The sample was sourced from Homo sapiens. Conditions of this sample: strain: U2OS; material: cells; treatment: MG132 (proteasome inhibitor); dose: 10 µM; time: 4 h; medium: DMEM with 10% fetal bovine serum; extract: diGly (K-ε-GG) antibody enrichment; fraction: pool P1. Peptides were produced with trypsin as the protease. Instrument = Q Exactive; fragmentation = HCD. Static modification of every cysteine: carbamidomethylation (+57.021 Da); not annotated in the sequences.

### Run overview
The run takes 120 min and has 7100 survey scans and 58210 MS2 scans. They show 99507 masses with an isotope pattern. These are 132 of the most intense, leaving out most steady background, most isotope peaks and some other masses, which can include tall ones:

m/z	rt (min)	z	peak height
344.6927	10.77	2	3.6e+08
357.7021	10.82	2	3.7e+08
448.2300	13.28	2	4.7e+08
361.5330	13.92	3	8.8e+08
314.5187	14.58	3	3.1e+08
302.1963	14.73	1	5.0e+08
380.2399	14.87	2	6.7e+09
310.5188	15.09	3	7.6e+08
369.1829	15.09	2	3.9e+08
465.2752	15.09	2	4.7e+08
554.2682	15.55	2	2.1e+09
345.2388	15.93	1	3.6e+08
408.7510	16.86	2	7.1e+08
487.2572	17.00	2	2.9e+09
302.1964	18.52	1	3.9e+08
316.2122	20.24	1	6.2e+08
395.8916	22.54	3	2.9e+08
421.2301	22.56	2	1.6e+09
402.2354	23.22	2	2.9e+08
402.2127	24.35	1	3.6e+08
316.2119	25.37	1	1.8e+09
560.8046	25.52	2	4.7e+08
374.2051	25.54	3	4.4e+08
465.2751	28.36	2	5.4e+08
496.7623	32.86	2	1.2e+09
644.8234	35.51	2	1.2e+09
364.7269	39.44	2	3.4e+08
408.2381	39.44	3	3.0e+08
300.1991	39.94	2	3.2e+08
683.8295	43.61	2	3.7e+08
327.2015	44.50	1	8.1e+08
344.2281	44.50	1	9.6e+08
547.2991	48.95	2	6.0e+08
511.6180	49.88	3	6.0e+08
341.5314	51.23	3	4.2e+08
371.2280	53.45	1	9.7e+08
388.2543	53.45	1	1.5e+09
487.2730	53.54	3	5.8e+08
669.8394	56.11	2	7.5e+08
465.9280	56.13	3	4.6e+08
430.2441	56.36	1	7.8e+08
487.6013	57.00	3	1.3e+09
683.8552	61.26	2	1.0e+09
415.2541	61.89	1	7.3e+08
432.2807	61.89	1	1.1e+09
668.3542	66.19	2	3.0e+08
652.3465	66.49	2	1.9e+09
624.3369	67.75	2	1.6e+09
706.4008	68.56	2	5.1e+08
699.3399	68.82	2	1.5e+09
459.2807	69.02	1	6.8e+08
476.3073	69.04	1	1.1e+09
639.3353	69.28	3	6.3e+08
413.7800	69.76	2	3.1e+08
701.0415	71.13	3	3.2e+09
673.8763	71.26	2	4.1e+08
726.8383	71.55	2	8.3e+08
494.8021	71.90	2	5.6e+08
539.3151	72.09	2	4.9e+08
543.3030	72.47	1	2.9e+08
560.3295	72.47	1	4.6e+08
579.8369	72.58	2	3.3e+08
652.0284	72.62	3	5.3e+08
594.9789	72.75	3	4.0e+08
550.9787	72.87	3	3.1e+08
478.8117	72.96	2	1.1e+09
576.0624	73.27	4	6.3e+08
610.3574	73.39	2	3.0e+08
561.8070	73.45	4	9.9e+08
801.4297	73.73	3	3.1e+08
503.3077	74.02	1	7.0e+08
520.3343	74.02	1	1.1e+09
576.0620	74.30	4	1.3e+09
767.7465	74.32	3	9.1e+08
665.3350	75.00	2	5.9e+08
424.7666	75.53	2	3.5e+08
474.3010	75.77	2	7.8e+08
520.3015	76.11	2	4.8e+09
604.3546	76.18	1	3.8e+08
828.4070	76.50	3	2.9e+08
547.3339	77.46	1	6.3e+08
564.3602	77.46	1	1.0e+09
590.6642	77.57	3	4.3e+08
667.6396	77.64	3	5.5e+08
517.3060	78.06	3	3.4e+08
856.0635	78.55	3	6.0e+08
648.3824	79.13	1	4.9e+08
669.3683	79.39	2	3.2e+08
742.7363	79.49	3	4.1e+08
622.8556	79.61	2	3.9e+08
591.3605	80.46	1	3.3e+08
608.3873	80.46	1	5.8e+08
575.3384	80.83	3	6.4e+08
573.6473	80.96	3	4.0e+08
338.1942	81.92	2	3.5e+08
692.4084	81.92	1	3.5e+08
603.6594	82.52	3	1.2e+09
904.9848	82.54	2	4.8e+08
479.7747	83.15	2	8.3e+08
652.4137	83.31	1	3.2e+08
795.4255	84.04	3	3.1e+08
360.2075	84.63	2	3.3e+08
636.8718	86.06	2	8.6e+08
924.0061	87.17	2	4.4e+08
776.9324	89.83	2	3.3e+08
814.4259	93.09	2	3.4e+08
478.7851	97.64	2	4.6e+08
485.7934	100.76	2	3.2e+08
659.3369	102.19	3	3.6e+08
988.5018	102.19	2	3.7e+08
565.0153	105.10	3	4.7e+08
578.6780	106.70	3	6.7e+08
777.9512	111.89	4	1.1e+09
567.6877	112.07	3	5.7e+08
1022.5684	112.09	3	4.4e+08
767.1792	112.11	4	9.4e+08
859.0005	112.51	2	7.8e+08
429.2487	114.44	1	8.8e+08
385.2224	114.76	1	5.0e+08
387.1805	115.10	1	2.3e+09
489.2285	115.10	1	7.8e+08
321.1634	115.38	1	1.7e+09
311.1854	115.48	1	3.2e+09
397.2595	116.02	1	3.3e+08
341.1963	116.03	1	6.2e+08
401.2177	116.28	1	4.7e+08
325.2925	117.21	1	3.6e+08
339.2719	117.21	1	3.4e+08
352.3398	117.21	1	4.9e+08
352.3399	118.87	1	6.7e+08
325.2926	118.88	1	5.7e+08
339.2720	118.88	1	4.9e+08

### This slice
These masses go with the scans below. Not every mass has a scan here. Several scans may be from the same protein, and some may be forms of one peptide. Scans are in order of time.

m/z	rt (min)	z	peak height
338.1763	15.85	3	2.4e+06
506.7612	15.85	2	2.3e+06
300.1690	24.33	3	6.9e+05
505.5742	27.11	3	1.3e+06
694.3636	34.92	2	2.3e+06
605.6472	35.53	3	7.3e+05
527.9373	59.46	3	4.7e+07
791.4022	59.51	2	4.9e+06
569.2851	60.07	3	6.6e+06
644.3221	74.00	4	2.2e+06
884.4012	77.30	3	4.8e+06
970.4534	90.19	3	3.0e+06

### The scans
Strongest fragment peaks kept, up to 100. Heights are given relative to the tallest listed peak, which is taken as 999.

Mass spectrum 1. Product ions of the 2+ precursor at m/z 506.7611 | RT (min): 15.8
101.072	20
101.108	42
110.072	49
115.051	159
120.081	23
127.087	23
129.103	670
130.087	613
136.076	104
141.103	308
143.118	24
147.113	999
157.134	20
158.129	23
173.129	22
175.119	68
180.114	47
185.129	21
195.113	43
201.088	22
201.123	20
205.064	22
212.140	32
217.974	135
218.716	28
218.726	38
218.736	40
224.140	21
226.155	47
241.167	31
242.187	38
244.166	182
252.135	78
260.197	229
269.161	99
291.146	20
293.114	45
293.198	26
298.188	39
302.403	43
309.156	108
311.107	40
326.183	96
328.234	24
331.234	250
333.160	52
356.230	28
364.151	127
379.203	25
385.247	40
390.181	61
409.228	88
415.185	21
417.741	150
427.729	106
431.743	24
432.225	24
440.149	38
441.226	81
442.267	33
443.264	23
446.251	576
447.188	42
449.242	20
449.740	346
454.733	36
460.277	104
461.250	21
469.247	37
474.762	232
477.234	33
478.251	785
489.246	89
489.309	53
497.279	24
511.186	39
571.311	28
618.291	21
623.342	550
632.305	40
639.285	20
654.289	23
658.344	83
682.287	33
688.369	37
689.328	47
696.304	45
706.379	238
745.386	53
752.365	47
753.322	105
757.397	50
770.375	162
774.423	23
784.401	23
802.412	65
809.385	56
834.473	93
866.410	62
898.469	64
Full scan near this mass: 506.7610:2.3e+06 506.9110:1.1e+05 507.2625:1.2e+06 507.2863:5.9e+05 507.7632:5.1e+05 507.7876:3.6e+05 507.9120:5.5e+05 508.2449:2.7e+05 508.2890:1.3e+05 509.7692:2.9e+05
Interpretation: K[GG]M[Oxidation]YEALK (confidence 99%)
Protein: Fanconi anemia group C protein (FANCC, Q00597)
Assignments:
y1: 147.113
y2: 260.197
y3: 331.234
y4: 460.277
y5: 623.342
y6: 770.375
b2: 390.181
b4: 682.287
b5: 753.322
b6: 866.410
y1-18: 129.103
y1-17: 130.087
y2-18: 242.187
y4-18: 442.267
y6-64: 706.379
y6-18: 752.365
b2-64: 326.183
b3-64: 489.246
b4-64: 618.291
b5-64: 689.328
b6-64: 802.412
a4: 654.289
p-64^2: 474.762
int YEA: 364.151
int M[Oxidation]YE: 440.149
int YEAL: 477.234
int M[Oxidation]YEA: 511.186
Imm-K: 101.108
Imm-Y: 136.076

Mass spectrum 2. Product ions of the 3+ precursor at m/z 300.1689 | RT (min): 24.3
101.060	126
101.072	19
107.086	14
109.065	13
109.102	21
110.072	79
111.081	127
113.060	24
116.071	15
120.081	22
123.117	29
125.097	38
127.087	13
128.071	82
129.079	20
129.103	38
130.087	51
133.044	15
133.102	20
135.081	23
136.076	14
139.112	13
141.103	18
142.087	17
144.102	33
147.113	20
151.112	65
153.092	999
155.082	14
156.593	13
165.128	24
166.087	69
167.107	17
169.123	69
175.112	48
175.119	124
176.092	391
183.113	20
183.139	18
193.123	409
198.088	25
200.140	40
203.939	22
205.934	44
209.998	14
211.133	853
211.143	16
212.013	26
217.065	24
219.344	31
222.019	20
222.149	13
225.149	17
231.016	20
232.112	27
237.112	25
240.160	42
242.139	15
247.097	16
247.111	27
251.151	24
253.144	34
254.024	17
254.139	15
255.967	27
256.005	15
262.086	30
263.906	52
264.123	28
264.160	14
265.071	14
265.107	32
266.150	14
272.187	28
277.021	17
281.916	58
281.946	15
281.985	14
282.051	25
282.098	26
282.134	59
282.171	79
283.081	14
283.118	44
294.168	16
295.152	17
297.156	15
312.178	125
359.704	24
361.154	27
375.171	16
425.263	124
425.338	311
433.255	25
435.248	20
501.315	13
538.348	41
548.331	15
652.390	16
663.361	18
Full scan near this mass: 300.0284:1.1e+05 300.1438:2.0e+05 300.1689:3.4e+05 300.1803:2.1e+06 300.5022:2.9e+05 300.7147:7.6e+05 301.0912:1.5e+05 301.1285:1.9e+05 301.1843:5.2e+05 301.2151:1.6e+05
Interpretation: VM[Oxidation]NILHR (confidence 90%)
Protein: NADH-ubiquinone oxidoreductase 75 kDa subunit, mitochondrial (NDUFS1, P28331)
Assignments:
y1: 175.119
y2: 312.178
y2^2: 156.593
y3: 425.263
y4: 538.348
y5: 652.390
b2: 247.111
b3: 361.154
y2-17: 295.152
b2-64: 183.113
b3-64: 297.156
p-18^3: 294.168
Imm-H: 110.072

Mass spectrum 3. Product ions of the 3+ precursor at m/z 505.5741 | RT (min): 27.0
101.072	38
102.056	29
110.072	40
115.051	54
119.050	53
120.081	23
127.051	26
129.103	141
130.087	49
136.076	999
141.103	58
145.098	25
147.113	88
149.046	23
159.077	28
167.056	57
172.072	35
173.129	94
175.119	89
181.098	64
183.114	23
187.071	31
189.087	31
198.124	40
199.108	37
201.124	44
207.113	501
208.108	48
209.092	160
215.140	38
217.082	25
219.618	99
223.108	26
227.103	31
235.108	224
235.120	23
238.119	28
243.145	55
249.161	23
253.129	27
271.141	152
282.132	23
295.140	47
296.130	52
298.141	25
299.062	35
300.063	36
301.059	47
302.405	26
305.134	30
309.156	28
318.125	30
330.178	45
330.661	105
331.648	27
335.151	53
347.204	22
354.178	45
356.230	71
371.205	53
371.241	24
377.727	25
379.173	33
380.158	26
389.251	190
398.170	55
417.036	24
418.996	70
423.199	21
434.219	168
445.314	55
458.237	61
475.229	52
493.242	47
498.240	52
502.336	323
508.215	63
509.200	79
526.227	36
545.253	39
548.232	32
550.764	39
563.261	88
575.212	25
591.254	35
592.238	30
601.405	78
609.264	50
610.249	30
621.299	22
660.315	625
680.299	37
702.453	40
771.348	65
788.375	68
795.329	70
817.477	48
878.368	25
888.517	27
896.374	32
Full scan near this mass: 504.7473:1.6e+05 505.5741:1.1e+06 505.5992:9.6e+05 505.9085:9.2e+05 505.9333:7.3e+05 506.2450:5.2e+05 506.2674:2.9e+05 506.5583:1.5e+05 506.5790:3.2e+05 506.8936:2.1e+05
Interpretation: YAYSK[GG]QPEVCR (confidence 99%)
Protein: Protein adenylyltransferase SelO, mitochondrial (SELENOO, Q9BVL4)
Assignments:
y1: 175.119
y2: 335.151
y3: 434.219
y4: 563.261
y4^2: 282.132
y5: 660.315
y5^2: 330.661
y6: 788.375
b2: 235.108
b3: 398.170
y2-17: 318.125
y4-18: 545.253
y6-17: 771.348
y8-17^2: 550.764
b3-18: 380.158
a2: 207.113
int PE-28: 199.108
int PE-18: 209.092
int PE: 227.103
int SK[GG]: 330.178
int K[GG]Q: 371.205
int SK[GG]Q: 458.237
int YSK[GG]-18: 475.229
int YSK[GG]: 493.242
int YSK[GG]Q: 621.299
Imm-Q: 101.072
Imm-E: 102.056
Imm-Y: 136.076

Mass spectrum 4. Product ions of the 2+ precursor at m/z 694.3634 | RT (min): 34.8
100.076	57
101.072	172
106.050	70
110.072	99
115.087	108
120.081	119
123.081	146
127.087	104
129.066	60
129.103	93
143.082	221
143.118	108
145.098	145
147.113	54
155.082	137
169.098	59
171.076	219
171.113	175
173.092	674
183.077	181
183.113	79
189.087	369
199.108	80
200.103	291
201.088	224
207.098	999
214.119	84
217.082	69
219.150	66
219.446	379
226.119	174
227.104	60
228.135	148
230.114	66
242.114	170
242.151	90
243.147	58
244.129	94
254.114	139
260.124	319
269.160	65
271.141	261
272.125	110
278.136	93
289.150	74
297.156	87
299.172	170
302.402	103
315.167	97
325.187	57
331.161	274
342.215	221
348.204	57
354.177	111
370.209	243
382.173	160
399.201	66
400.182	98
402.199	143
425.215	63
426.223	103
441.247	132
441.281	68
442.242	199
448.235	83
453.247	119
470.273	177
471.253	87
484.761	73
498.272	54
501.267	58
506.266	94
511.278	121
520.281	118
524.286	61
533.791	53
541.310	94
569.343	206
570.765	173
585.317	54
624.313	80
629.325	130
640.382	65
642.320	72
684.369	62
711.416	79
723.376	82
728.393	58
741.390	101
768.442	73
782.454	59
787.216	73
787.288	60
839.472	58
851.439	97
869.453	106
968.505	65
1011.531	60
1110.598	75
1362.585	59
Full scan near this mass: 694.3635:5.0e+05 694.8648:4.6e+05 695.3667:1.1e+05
Interpretation: EAAQK[GG]VGAVAAATS (confidence 99%)
Protein: Polyadenylate-binding protein 4 (PABPC4, Q13310)
Assignments:
y1: 106.050
y2: 207.098
y3: 278.136
b2: 201.088
b3: 272.125
b4: 400.182
b5: 642.320
b6: 741.390
b8: 869.453
b9: 968.505
b9^2: 484.761
b10^2: 520.281
b11: 1110.598
y2-18: 189.087
y3-18: 260.124
y4-18: 331.161
y5-18: 402.199
y6-18: 501.267
y8-18: 629.325
y9-18: 728.393
y12-18^2: 585.317
b2-18: 183.077
b3-18: 254.114
b4-18: 382.173
b5-18: 624.313
b6-18: 723.376
b8-18: 851.439
b8-18^2: 426.223
b10-18^2: 511.278
a2: 173.092
a3: 244.129
int AA-28: 115.087
int GA: 129.066
int AA: 143.082
int AV-28: 143.118
int AV: 171.113
int AQ: 200.103
int AAA: 214.119
int VGA: 228.135
int AVA: 242.151
int AAQ: 271.141
int GAVA: 299.172
int AAAT: 315.167
int K[GG]V: 342.215
int AQK[GG]: 442.242
int QK[GG]V: 470.273
int AQK[GG]V: 541.310
Imm-Q: 101.072

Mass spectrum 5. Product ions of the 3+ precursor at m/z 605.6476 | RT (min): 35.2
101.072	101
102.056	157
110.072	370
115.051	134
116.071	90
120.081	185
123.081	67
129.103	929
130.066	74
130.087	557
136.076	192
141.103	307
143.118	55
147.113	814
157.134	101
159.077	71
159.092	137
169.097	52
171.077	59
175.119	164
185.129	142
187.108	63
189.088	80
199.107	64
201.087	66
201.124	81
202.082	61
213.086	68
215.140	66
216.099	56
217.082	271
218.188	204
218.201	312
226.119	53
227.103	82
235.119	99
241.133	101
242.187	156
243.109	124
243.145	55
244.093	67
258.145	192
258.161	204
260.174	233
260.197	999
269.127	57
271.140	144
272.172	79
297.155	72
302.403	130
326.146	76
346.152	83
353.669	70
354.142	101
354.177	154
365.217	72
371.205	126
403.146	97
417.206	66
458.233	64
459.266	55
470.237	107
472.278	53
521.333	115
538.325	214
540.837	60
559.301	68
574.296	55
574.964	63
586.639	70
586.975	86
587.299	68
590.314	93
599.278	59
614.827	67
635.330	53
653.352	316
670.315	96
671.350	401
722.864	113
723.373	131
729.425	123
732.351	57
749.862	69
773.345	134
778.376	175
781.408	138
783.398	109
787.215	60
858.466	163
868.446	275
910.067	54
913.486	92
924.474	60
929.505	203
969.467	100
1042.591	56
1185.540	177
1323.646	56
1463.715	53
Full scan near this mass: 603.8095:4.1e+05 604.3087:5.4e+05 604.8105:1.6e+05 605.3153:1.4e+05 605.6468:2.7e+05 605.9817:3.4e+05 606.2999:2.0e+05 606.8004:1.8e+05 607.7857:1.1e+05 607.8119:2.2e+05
Interpretation: K[GG]QSEADLAETRPDLK (confidence 99%)
Protein: Layilin (LAYN, Q6UX15)
Assignments:
y1: 147.113
y2: 260.197
y4: 472.278
y6: 729.425
y6^2: 365.217
y7: 858.466
y8: 929.505
y9: 1042.591
y11^2: 614.827
y13^2: 722.864
b2: 371.205
b3: 458.233
b6: 773.345
b13^2: 778.376
y1-18: 129.103
y1-17: 130.087
y2-18: 242.187
b2-17: 354.177
b8-18^2: 470.237
int SEAD: 403.146
Imm-Q: 101.072
Imm-E: 102.056

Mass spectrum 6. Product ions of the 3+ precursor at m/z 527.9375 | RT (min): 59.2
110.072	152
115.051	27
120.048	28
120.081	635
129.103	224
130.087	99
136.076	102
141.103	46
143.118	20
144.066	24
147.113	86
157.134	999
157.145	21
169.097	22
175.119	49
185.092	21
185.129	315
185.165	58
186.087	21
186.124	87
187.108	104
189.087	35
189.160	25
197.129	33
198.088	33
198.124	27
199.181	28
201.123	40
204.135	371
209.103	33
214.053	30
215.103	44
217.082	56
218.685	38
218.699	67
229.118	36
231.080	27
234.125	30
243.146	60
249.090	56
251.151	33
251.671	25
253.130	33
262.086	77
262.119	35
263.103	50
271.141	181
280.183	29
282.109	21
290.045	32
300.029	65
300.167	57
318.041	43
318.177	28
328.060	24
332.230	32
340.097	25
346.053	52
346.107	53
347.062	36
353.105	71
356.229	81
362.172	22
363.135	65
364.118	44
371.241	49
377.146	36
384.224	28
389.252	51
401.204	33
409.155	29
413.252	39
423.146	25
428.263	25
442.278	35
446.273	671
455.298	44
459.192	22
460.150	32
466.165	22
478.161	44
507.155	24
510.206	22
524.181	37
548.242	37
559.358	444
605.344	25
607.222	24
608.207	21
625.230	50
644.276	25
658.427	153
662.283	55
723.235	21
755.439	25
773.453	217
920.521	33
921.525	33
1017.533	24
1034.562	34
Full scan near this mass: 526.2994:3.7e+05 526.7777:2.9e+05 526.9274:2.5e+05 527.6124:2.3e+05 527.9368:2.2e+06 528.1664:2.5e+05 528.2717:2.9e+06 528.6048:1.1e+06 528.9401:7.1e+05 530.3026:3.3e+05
Interpretation: ALDTM[Oxidation]NFDVIK[GG]GK (confidence 99%)
Protein: Polyadenylate-binding protein 4 (PABPC4, Q13310) (or a close relative)
Assignments:
y1: 147.113
y2: 204.135
y3: 446.273
y4: 559.358
y4^2: 280.183
y5: 658.427
y6: 773.453
y7: 920.521
y8: 1034.562
b2: 185.129
b4: 401.204
b5: 548.242
b6: 662.283
y1-18: 129.103
y1-17: 130.087
y2-18: 186.124
y2-17: 187.108
y3-18: 428.263
y6-18: 755.439
y8-17: 1017.533
b6-18: 644.276
a2: 157.134
int DT-28: 189.087
int LD-28: 201.123
int DV: 215.103
int DT: 217.082
int LD: 229.118
int TM[Oxidation]-18: 231.080
int NF-28: 234.125
int TM[Oxidation]: 249.090
int M[Oxidation]N: 262.086
int NF: 262.119
int FD: 263.103
int K[GG]G: 300.167
int DTM[Oxidation]-18: 346.107
int IK[GG]: 356.229
int FDV: 362.172
int TM[Oxidation]N: 363.135
int DTM[Oxidation]: 364.118
int NFD: 377.146
int M[Oxidation]NF: 409.155
int IK[GG]G: 413.252
int VIK[GG]: 455.298
int DTM[Oxidation]N: 478.161
int TM[Oxidation]NF: 510.206
int M[Oxidation]NFD: 524.181
Imm-F: 120.081
y7+i: 921.525

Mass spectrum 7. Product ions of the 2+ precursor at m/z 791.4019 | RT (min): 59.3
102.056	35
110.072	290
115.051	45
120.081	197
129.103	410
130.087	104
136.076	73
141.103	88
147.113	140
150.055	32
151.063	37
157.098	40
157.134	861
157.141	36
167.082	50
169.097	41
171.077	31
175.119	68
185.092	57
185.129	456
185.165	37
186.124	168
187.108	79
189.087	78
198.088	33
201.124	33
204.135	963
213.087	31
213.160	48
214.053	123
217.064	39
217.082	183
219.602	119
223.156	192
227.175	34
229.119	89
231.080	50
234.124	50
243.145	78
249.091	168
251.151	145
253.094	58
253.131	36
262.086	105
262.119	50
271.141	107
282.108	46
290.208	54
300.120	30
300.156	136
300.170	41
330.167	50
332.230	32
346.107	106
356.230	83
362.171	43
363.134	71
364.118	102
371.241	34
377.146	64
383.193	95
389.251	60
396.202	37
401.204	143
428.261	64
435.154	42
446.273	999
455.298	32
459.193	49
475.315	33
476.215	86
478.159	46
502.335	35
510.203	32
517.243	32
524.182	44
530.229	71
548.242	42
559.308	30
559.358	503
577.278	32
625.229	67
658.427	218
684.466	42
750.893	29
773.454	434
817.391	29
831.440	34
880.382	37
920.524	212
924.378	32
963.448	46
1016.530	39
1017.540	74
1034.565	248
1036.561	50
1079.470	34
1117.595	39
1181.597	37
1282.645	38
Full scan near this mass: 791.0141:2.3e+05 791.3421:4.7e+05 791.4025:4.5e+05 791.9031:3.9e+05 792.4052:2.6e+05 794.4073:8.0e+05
Same neutral mass as scan 6, in a different charge state and at about the same time. The peaks in common include that scan's y1, y2, y3, y4, y5, y6, y7 and y8.
Interpretation: ALDTM[Oxidation]NFDVIK[GG]GK (confidence 99%)
Protein: Polyadenylate-binding protein 4 (PABPC4, Q13310) (or a close relative)
Assignments:
y1: 147.113
y2: 204.135
y3: 446.273
y4: 559.358
y5: 658.427
y6: 773.454
y7: 920.524
y8: 1034.565
y9: 1181.597
y10: 1282.645
b2: 185.129
b3: 300.156
b4: 401.204
b5: 548.242
b8: 924.378
y1-18: 129.103
y1-17: 130.087
y2-18: 186.124
y2-17: 187.108
y3-18: 428.261
y8-17: 1017.540
y9-64: 1117.595
b4-18: 383.193
b5-18: 530.229
a2: 157.134
int VI-28: 185.165
int DT-28: 189.087
int LD-28: 201.124
int VI: 213.160
int DT: 217.082
int LD: 229.119
int TM[Oxidation]-18: 231.080
int NF-28: 234.124
int TM[Oxidation]: 249.091
int M[Oxidation]N: 262.086
int NF: 262.119
int K[GG]G: 300.170
int LDT: 330.167
int DTM[Oxidation]-18: 346.107
int IK[GG]: 356.230
int FDV: 362.171
int TM[Oxidation]N: 363.134
int DTM[Oxidation]: 364.118
int NFD: 377.146
int VIK[GG]: 455.298
int NFDV: 476.215
int DTM[Oxidation]N: 478.159
int TM[Oxidation]NF: 510.203
int M[Oxidation]NFD: 524.182
Imm-F: 120.081

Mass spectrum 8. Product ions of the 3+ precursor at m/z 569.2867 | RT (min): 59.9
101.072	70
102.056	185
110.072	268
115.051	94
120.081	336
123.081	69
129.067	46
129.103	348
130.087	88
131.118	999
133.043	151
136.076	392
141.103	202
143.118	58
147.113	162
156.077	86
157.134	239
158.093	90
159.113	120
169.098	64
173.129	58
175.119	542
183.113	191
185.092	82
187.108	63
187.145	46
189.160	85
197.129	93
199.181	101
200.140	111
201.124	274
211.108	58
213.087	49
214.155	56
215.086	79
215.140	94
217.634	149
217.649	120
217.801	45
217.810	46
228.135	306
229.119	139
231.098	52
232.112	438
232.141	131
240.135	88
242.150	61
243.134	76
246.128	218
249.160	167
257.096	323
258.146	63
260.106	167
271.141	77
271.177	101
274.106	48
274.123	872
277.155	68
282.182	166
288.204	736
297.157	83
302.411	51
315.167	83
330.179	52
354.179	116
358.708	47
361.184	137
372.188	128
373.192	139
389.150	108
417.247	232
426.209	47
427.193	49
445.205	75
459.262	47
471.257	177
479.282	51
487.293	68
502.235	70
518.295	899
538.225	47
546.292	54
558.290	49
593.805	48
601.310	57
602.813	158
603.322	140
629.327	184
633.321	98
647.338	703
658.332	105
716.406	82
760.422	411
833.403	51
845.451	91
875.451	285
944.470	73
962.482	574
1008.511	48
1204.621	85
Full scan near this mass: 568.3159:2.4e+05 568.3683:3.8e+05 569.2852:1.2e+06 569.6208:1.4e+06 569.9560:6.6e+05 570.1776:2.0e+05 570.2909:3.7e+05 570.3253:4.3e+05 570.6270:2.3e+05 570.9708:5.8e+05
Interpretation: LCVEK[GG]SDLETELR (confidence 99%)
Protein: TANK-binding kinase 1-binding protein 1 (TBKBP1, A7MCY6)
Assignments:
y1: 175.119
y2: 288.204
y3: 417.247
y4: 518.295
y5: 647.338
y6: 760.422
y7: 875.451
y8: 962.482
y9: 1204.621
y9^2: 602.813
b2: 274.123
b3: 373.192
b4: 502.235
y1-17: 158.093
y2-17: 271.177
y5-18: 629.327
y5-18^2: 315.167
y8-18: 944.470
y9-18^2: 593.805
y10-18^2: 658.332
a2: 246.128
int CVE: 389.150
int K[GG]SD-18: 427.193
int K[GG]SD: 445.205
int VEK[GG]: 471.257
int VEK[GG]S: 558.290
Imm-E: 102.056
Imm-C(cam): 133.043

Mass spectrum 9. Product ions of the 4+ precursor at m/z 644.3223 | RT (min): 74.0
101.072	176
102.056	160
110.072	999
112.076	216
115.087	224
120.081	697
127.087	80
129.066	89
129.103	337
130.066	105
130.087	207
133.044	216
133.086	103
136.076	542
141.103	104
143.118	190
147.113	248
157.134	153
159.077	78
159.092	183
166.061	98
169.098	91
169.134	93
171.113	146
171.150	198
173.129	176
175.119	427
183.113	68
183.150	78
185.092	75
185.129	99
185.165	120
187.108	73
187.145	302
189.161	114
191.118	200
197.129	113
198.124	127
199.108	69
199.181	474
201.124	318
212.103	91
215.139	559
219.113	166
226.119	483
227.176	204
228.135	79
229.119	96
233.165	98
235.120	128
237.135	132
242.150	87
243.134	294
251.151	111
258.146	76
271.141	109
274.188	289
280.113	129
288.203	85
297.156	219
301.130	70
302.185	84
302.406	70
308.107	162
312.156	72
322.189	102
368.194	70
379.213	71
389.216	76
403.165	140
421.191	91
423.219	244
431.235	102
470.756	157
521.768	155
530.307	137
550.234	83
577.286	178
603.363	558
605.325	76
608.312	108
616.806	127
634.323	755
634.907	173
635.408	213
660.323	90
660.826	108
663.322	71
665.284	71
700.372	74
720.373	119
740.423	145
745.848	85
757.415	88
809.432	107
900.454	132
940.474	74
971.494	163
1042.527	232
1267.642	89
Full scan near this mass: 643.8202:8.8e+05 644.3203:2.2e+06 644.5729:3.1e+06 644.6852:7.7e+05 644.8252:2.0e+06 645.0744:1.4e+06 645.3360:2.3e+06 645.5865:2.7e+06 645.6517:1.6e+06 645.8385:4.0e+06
Interpretation: IECFIK[GG]DSSLPQAACHPAIFR (confidence 99%)
Protein: Fanconi anemia group C protein (FANCC, Q00597)
Assignments:
y1: 175.119
y2: 322.189
y5: 603.363
y5^2: 302.185
y6: 740.423
y7: 900.454
y8: 971.494
y9: 1042.527
y9^2: 521.768
y11: 1267.642
y11^2: 634.323
y11^3: 423.219
b2: 243.134
b3: 403.165
b4: 550.234
b5: 663.322
y10-17^2: 577.286
a2: 215.139
int QAA: 271.141
int PQA: 297.156
int PQAA: 368.194
int CFI: 421.191
int PQAACH: 665.284
Imm-Q: 101.072
Imm-E: 102.056
Imm-H: 110.072
Imm-F: 120.081
Imm-C(cam): 133.044

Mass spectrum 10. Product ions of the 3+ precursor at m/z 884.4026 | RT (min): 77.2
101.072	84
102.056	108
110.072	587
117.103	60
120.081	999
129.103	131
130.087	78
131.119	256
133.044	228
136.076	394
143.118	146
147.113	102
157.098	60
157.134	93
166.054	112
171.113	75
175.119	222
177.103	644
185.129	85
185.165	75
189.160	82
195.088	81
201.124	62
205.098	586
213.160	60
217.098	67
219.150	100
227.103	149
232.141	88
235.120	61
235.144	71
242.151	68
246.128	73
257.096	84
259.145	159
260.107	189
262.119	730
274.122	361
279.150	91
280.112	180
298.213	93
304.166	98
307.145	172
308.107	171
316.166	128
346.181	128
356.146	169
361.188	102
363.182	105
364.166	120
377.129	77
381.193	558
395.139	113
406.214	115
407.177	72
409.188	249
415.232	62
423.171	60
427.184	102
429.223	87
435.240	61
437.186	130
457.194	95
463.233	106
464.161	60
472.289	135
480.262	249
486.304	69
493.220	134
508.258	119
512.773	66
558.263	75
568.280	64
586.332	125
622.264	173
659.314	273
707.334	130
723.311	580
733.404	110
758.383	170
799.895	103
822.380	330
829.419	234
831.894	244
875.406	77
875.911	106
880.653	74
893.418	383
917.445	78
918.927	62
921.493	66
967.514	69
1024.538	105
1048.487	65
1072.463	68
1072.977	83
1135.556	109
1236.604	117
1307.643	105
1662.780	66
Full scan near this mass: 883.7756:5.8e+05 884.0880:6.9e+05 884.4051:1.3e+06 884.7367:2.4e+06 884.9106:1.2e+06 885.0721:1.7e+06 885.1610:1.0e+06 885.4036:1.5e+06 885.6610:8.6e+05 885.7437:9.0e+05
Interpretation: GFGFVCFSSPEEATK[GG]AVTEM[Oxidation]NGR (confidence 99%)
Protein: Polyadenylate-binding protein 4 (PABPC4, Q13310) (or a close relative)
Assignments:
y1: 175.119
y2: 232.141
y3: 346.181
y4: 493.220
y5: 622.264
y6: 723.311
y7: 822.380
y8: 893.418
y9: 1135.556
y9^2: 568.280
y10: 1236.604
y11: 1307.643
y14: 1662.780
y14^2: 831.894
y15^2: 875.406
y16^2: 918.927
b2: 205.098
b3: 262.119
b4: 409.188
b5: 508.258
y4-64: 429.223
y5-64: 558.263
y6-64: 659.314
y7-64: 758.383
y8-64: 829.419
y14-64^2: 799.895
a2: 177.103
a4: 381.193
a5: 480.262
int GFV: 304.166
int PEE: 356.146
int CFS-18: 377.129
int CFS: 395.139
int FVC: 407.177
int ATK[GG]: 415.232
int PEEA: 427.184
Imm-E: 102.056
Imm-F: 120.081
Imm-C(cam): 133.044
y15^2+i: 875.911

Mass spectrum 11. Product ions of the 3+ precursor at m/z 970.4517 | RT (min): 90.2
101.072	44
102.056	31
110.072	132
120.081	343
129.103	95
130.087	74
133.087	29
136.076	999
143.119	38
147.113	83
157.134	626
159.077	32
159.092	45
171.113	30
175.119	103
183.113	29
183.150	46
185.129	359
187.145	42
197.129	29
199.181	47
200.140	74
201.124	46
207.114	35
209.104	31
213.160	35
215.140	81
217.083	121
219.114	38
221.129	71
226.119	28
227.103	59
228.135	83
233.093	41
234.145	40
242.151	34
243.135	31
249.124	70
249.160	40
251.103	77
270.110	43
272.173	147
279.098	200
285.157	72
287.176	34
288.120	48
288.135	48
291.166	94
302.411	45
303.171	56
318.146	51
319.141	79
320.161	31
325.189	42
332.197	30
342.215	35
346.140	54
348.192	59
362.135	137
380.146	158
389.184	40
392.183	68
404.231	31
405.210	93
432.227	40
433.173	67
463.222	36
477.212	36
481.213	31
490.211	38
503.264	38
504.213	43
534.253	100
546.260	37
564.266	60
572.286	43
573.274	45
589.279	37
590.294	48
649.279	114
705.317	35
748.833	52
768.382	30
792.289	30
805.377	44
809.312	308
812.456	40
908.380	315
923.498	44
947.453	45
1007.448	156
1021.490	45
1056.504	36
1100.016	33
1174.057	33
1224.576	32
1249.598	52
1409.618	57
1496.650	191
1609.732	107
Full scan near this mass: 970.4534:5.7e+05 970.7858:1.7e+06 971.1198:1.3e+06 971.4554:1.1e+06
Interpretation: ALYDTFSAFGNILSCK[GG]VVCDENGSK (confidence 99%)
Protein: Polyadenylate-binding protein 4 (PABPC4, Q13310) (or a close relative)
Assignments:
y1: 147.113
y2: 234.145
y3: 291.166
y4: 405.210
y5: 534.253
y6: 649.279
y7: 809.312
y8: 908.380
y9: 1007.448
y10: 1249.598
y11: 1409.618
y11^2: 705.317
y12: 1496.650
y12^2: 748.833
y13: 1609.732
y13^2: 805.377
y16^2: 947.453
y18^2: 1056.504
y19^2: 1100.016
b2: 185.129
b3: 348.192
b4: 463.222
b5: 564.266
y1-18: 129.103
y1-17: 130.087
y7-17: 792.289
b5-18: 546.260
a2: 157.134
int SA: 159.077
int LS-18: 183.113
int NI-28: 200.140
int LS: 201.124
int DT: 217.083
int AF: 219.114
int TF-28: 221.129
int NI: 228.135
int TF: 249.124
int YD-28: 251.103
int YD: 279.098
int GNI: 285.157
int FGN: 319.141
int K[GG]V: 342.215
int YDT-18: 362.135
int YDT: 380.146
int LYD: 392.183
int FGNI: 432.227
int SCK[GG]: 490.211
int SCK[GG]V: 589.279
Imm-E: 102.056
Imm-F: 120.081
Imm-Y: 136.076

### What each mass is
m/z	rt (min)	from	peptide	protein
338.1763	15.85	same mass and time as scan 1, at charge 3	K[GG]M[Oxidation]YEALK	FANCC
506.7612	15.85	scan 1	K[GG]M[Oxidation]YEALK	FANCC
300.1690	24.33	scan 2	VM[Oxidation]NILHR	NDUFS1
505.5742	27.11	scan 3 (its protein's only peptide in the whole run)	YAYSK[GG]QPEVCR	SELENOO (rests on one peptide)
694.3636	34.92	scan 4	EAAQK[GG]VGAVAAATS	PABPC4
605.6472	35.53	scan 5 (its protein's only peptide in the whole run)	K[GG]QSEADLAETRPDLK	LAYN (rests on one peptide)
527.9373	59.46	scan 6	ALDTM[Oxidation]NFDVIK[GG]GK	PABPC4 (or a close relative)
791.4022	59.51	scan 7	ALDTM[Oxidation]NFDVIK[GG]GK	PABPC4 (or a close relative)
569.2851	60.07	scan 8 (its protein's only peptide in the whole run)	LCVEK[GG]SDLETELR	TBKBP1 (rests on one peptide)
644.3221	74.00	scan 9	IECFIK[GG]DSSLPQAACHPAIFR	FANCC
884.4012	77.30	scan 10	GFGFVCFSSPEEATK[GG]AVTEM[Oxidation]NGR	PABPC4 (or a close relative)
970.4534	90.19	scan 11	ALYDTFSAFGNILSCK[GG]VVCDENGSK	PABPC4 (or a close relative)

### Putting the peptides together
- Scans 1 and 9: 2 peptides of Fanconi anemia group C protein (FANCC, Q00597). These scans cover residues 47-53 and 272-292 of its 558 residues.
- Scans 4, 6, 7, 10 and 11: 4 peptides of Polyadenylate-binding protein 4 (PABPC4, Q13310). These scans cover residues 68-80, 114-138, 334-356 and 631-644 of its 644 residues. 3 of the peptides could also come from a close relative.